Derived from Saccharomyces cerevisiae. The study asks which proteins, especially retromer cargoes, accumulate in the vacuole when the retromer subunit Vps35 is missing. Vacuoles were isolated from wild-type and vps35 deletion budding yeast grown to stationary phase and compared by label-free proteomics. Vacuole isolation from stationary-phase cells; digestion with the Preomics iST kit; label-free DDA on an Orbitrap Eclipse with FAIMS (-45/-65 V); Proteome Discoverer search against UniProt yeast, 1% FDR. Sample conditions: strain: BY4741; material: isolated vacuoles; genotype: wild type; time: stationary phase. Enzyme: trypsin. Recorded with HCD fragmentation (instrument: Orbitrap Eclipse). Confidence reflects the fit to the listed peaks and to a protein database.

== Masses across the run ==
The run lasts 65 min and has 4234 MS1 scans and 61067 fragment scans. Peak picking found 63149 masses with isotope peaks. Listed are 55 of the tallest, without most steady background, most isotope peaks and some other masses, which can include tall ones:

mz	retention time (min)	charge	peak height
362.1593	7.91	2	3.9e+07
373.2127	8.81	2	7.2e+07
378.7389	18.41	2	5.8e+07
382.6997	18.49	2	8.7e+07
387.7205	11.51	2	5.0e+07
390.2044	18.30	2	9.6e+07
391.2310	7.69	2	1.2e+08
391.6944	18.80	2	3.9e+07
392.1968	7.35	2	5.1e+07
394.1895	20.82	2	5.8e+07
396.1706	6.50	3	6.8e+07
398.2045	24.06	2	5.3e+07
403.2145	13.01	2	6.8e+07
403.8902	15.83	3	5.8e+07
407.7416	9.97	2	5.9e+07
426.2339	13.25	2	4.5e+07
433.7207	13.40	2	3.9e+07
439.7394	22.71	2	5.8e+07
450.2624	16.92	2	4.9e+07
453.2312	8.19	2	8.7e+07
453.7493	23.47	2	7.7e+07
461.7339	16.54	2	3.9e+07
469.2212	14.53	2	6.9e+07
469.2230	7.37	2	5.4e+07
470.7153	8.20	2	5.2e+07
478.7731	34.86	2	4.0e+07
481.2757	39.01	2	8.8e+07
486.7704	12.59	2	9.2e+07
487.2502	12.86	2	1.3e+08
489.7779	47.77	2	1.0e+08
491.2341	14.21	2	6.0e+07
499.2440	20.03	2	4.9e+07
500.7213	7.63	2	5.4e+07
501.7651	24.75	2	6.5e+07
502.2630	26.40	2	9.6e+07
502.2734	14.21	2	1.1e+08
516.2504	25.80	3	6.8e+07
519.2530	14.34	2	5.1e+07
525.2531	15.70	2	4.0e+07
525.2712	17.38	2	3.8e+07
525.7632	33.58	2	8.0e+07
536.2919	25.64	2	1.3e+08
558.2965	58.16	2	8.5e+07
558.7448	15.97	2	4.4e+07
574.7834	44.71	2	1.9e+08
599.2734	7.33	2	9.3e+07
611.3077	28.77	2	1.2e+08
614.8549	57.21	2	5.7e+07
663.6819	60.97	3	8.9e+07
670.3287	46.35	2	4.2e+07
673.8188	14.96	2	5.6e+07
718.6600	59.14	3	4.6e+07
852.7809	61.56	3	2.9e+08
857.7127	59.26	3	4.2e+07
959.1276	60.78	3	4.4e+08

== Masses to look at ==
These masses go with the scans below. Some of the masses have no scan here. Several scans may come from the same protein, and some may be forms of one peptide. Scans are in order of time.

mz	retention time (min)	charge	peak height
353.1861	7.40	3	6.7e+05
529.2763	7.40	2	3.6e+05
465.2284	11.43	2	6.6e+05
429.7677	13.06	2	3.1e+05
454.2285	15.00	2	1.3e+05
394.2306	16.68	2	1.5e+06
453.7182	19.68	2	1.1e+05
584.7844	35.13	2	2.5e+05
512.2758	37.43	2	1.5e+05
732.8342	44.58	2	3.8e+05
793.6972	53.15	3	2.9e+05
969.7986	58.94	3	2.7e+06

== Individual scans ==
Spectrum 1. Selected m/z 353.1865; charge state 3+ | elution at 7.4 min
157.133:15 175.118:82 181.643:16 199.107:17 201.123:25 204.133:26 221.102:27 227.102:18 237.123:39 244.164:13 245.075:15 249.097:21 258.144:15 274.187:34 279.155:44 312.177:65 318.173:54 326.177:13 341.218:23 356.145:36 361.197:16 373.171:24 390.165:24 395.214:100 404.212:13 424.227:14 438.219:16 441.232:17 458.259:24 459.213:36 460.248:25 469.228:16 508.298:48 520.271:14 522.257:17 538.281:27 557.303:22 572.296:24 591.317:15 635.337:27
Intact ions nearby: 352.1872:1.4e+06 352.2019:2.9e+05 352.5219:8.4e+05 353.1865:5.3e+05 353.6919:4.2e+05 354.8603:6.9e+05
Peak assignments:
- 395.214: y3-64
- 175.118: y1
- 312.177: y2
- 508.298: y4-64
- 356.145: b3-17
- 459.213: y3
- 572.296: y4
- 373.171: b3
- 469.228: b4-17
- 258.144: b2
Proposed sequence: KEDILM[Oxidation]HR, 99%

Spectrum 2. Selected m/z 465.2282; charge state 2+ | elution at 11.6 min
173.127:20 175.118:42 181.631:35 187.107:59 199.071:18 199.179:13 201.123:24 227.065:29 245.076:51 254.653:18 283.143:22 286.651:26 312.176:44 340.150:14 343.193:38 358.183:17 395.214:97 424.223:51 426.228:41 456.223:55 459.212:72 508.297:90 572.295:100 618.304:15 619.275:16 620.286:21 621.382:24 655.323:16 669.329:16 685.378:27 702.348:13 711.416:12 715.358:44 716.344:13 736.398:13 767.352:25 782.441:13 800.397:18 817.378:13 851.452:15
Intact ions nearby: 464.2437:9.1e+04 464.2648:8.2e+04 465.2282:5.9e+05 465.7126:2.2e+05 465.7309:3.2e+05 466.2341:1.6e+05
Compared with scan 1, the neutral mass is about 128.10 Da lighter. Recurring here: scan 1's y1, y2, y3 and y4. Moved by the same mass: that scan's b3 to 245.076 (b2 here).
Peak assignments:
- 572.295: y4
- 395.214: y3-64
- 508.297: y4-64
- 459.212: y3
- 456.223: prec-18^2+
- 245.076: b2
- 312.176: y2
- 175.118: y1
- 343.193: y5^2+
- 227.065: b2-18
- 685.378: y5
- 286.651: y4^2+
- 621.382: y5-64
- 800.397: y6
- 254.653: y4-64^2+
- 340.150: b3-18
Proposed sequence: EDILM[Oxidation]HR, 99%

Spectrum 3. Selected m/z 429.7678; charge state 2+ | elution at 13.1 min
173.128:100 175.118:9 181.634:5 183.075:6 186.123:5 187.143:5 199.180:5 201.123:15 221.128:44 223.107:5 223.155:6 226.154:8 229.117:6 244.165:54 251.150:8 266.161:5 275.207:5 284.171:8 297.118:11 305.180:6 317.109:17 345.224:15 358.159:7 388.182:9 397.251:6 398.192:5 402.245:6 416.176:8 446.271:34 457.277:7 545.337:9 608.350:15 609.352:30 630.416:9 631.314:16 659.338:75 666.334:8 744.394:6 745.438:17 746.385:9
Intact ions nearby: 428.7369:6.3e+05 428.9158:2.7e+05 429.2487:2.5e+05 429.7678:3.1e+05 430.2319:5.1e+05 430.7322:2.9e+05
Peak assignments:
- 745.438: y6
- 201.123: a2
- 630.416: y5
- 358.159: b3
- 229.117: b2
- 275.207: y2
Proposed sequence: LDELIKK, 90%

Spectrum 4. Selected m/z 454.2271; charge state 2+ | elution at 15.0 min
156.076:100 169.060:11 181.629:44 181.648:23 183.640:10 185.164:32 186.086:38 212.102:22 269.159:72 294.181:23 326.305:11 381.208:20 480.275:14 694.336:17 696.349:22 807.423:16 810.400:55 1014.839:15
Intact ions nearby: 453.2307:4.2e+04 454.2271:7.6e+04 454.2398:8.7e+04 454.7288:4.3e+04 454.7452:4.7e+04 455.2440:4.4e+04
Peak assignments:
- 810.400: y7
- 294.181: y2
- 212.102: b2
- 696.349: y6
- 381.208: y3
- 480.275: y4
Proposed sequence: PNDTVSFK, 99%

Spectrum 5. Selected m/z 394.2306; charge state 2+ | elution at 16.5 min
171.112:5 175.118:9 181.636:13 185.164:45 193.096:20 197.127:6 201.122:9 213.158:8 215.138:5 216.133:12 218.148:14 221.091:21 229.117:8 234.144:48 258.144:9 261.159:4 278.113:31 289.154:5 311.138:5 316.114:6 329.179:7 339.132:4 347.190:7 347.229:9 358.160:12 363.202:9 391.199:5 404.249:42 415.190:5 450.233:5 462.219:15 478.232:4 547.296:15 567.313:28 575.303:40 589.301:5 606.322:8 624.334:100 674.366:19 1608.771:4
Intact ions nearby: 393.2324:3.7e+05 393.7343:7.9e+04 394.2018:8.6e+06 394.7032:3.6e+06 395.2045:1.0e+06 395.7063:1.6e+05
Peak assignments:
- 185.164: a2
- 575.303: y5
- 674.366: y6
- 462.219: y4
- 218.148: y2
- 358.160: internal IDE
- 201.122: y2-17
- 213.158: b2
- 347.190: y3
- 329.179: y3-18
- 316.114: internal DEA
Proposed sequence: LVIDEAK, 98%
Likely co-fragmented peptide: YGYGLSK, 2+, precursor 394.20. Ions: b2 221.091, y2 234.144, y3 347.229, y4 404.249, y5 567.313, y6 624.334

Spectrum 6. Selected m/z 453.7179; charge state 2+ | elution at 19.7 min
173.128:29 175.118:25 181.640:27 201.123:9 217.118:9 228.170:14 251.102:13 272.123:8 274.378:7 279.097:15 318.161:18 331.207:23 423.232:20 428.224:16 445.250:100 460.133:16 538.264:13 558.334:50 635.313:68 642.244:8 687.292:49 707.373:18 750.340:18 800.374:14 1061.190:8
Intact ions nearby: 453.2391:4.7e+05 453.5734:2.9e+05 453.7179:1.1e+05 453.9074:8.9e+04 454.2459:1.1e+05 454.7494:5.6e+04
Peak assignments:
- 635.313: y5
- 175.118: y1
- 423.232: y3
- 750.340: y6
- 318.161: y5^2+
- 538.264: y4
- 272.123: b3
Proposed sequence: GVDPDFTR, 99%

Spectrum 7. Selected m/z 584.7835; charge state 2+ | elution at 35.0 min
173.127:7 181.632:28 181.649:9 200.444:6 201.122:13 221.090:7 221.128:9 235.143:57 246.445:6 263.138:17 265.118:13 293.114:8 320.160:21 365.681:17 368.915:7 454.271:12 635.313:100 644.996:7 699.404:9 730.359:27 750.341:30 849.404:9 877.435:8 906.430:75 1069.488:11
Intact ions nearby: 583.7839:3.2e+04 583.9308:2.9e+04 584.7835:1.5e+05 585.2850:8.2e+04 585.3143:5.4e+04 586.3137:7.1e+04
Peak assignments:
- 635.313: y5
- 906.430: y8
- 235.143: a2
- 750.341: y6
- 320.160: b3
- 263.138: b2
- 1069.488: y9
- 849.404: y7
- 221.090: internal YG
Proposed sequence: VYGVDPDFTR, 99%

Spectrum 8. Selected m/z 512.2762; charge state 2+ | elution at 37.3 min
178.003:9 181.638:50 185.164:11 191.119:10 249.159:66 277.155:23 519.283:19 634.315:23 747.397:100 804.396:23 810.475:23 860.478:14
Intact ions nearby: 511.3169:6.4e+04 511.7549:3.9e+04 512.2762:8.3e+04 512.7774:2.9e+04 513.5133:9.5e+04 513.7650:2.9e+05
Peak assignments:
- 747.397: y7
- 249.159: a2
- 277.155: b2
- 634.315: y6
- 519.283: y5
- 860.478: y8
Proposed sequence: YILDSLSGR, 99%

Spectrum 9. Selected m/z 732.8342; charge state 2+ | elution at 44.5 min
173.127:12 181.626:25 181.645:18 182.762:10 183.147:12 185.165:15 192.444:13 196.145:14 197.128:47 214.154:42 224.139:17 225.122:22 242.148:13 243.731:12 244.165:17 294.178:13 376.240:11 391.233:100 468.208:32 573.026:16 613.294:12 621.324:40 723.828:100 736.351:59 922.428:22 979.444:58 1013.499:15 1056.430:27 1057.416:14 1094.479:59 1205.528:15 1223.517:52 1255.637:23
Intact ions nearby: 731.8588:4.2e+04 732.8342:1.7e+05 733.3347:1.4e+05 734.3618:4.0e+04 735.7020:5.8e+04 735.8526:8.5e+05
Peak assignments:
- 723.828: prec-18^2+
- 391.233: y3
- 736.351: y6
- 1094.479: y9
- 979.444: y8
- 1223.517: y10
- 214.154: a2
- 621.324: y5
- 468.208: b4-18
- 1056.430: b9-18
- 225.122: b2-17
- 922.428: y7
- 224.139: b2-18
- 1205.528: y10-18
- 1057.416: b9-17
- 294.178: y2
- 242.148: b2
Proposed sequence: QLEDGWDTEPFK, 99%

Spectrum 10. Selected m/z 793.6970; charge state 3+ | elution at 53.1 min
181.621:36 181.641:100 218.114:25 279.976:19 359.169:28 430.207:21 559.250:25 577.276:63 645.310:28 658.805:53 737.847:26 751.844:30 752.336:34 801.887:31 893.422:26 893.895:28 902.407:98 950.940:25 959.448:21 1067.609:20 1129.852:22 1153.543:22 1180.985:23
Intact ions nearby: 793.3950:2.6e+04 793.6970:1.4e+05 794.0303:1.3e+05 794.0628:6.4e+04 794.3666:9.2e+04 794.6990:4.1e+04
Peak assignments:
- 902.407: b15^2+
- 577.276: b10^2+
- 658.805: b11^2+
- 751.844: b12^2+
- 359.169: internal PFN
- 893.895: b15-17^2+
- 893.422: b7-17
- 559.250: y5-17
- 950.940: b16^2+
- 218.114: y2
- 1153.543: b10
- 430.207: internal PFNA
Proposed sequence: C[Carbamidomethyl]RTELIHDGAYWVSDPFNAQ, 90%

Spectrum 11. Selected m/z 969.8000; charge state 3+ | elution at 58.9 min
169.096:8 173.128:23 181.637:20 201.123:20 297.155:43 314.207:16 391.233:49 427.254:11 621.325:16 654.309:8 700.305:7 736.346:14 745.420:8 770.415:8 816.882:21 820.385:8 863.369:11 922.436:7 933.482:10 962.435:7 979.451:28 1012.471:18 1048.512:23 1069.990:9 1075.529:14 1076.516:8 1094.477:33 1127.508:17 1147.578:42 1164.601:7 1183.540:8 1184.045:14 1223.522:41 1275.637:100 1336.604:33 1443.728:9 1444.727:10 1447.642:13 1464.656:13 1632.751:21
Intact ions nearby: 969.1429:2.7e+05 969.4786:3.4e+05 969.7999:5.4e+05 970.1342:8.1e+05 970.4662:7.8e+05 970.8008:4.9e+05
Relative to scan 9, the neutral mass is about 1442.72 Da heavier. The peaks in common include that scan's y3, y5, y6, y7, y8, y9 and y10.
Peak assignments:
- 1275.637: b11
- 391.233: y3
- 297.155: internal QPA
- 1147.578: b10
- 1223.522: y10
- 1336.604: y11
- 1094.477: y9
- 979.451: y8
- 173.128: a2
- 1048.512: b9
- 1632.751: y14
- 816.882: y14^2+
- 201.123: b2
- 314.207: b3
- 621.325: y5
- 736.346: y6
- 1464.656: y12
- 1447.642: y12-17
- 1444.727: b13 13C
- 933.482: b8
- 1443.728: b13
- 654.309: internal PAQLED
- 169.096: internal PA
- 770.415: b7
- 922.436: y7
- 962.435: y8-17
Proposed sequence: TVLVYGHYDVQPAQLEDGWDTEPFK, 99%

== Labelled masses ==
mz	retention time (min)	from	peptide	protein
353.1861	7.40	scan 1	KEDILM[Oxidation]HR	DUG1
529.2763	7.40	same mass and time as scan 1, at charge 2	KEDILM[Oxidation]HR	DUG1
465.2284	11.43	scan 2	EDILM[Oxidation]HR	DUG1
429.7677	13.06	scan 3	LDELIKK	DUG1
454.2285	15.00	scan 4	PNDTVSFK	MCR1
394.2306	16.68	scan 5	LVIDEAK	DUG1
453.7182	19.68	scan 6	GVDPDFTR	DUG1
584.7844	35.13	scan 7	VYGVDPDFTR	DUG1
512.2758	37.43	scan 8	YILDSLSGR	PEX25
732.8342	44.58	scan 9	QLEDGWDTEPFK	DUG1
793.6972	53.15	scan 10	C[Carbamidomethyl]RTELIHDGAYWVSDPFNAQ	DUG1
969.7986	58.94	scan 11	TVLVYGHYDVQPAQLEDGWDTEPFK	DUG1

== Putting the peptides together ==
- Scans 1, 2, 3, 5, 6, 7, 9, 10 and 11: 9 peptides of Cys-Gly metallodipeptidase DUG1 (DUG1, P43616). These scans cover residues 96-127, 178-184, 306-313, 379-398 and 409-418 of its 481 residues.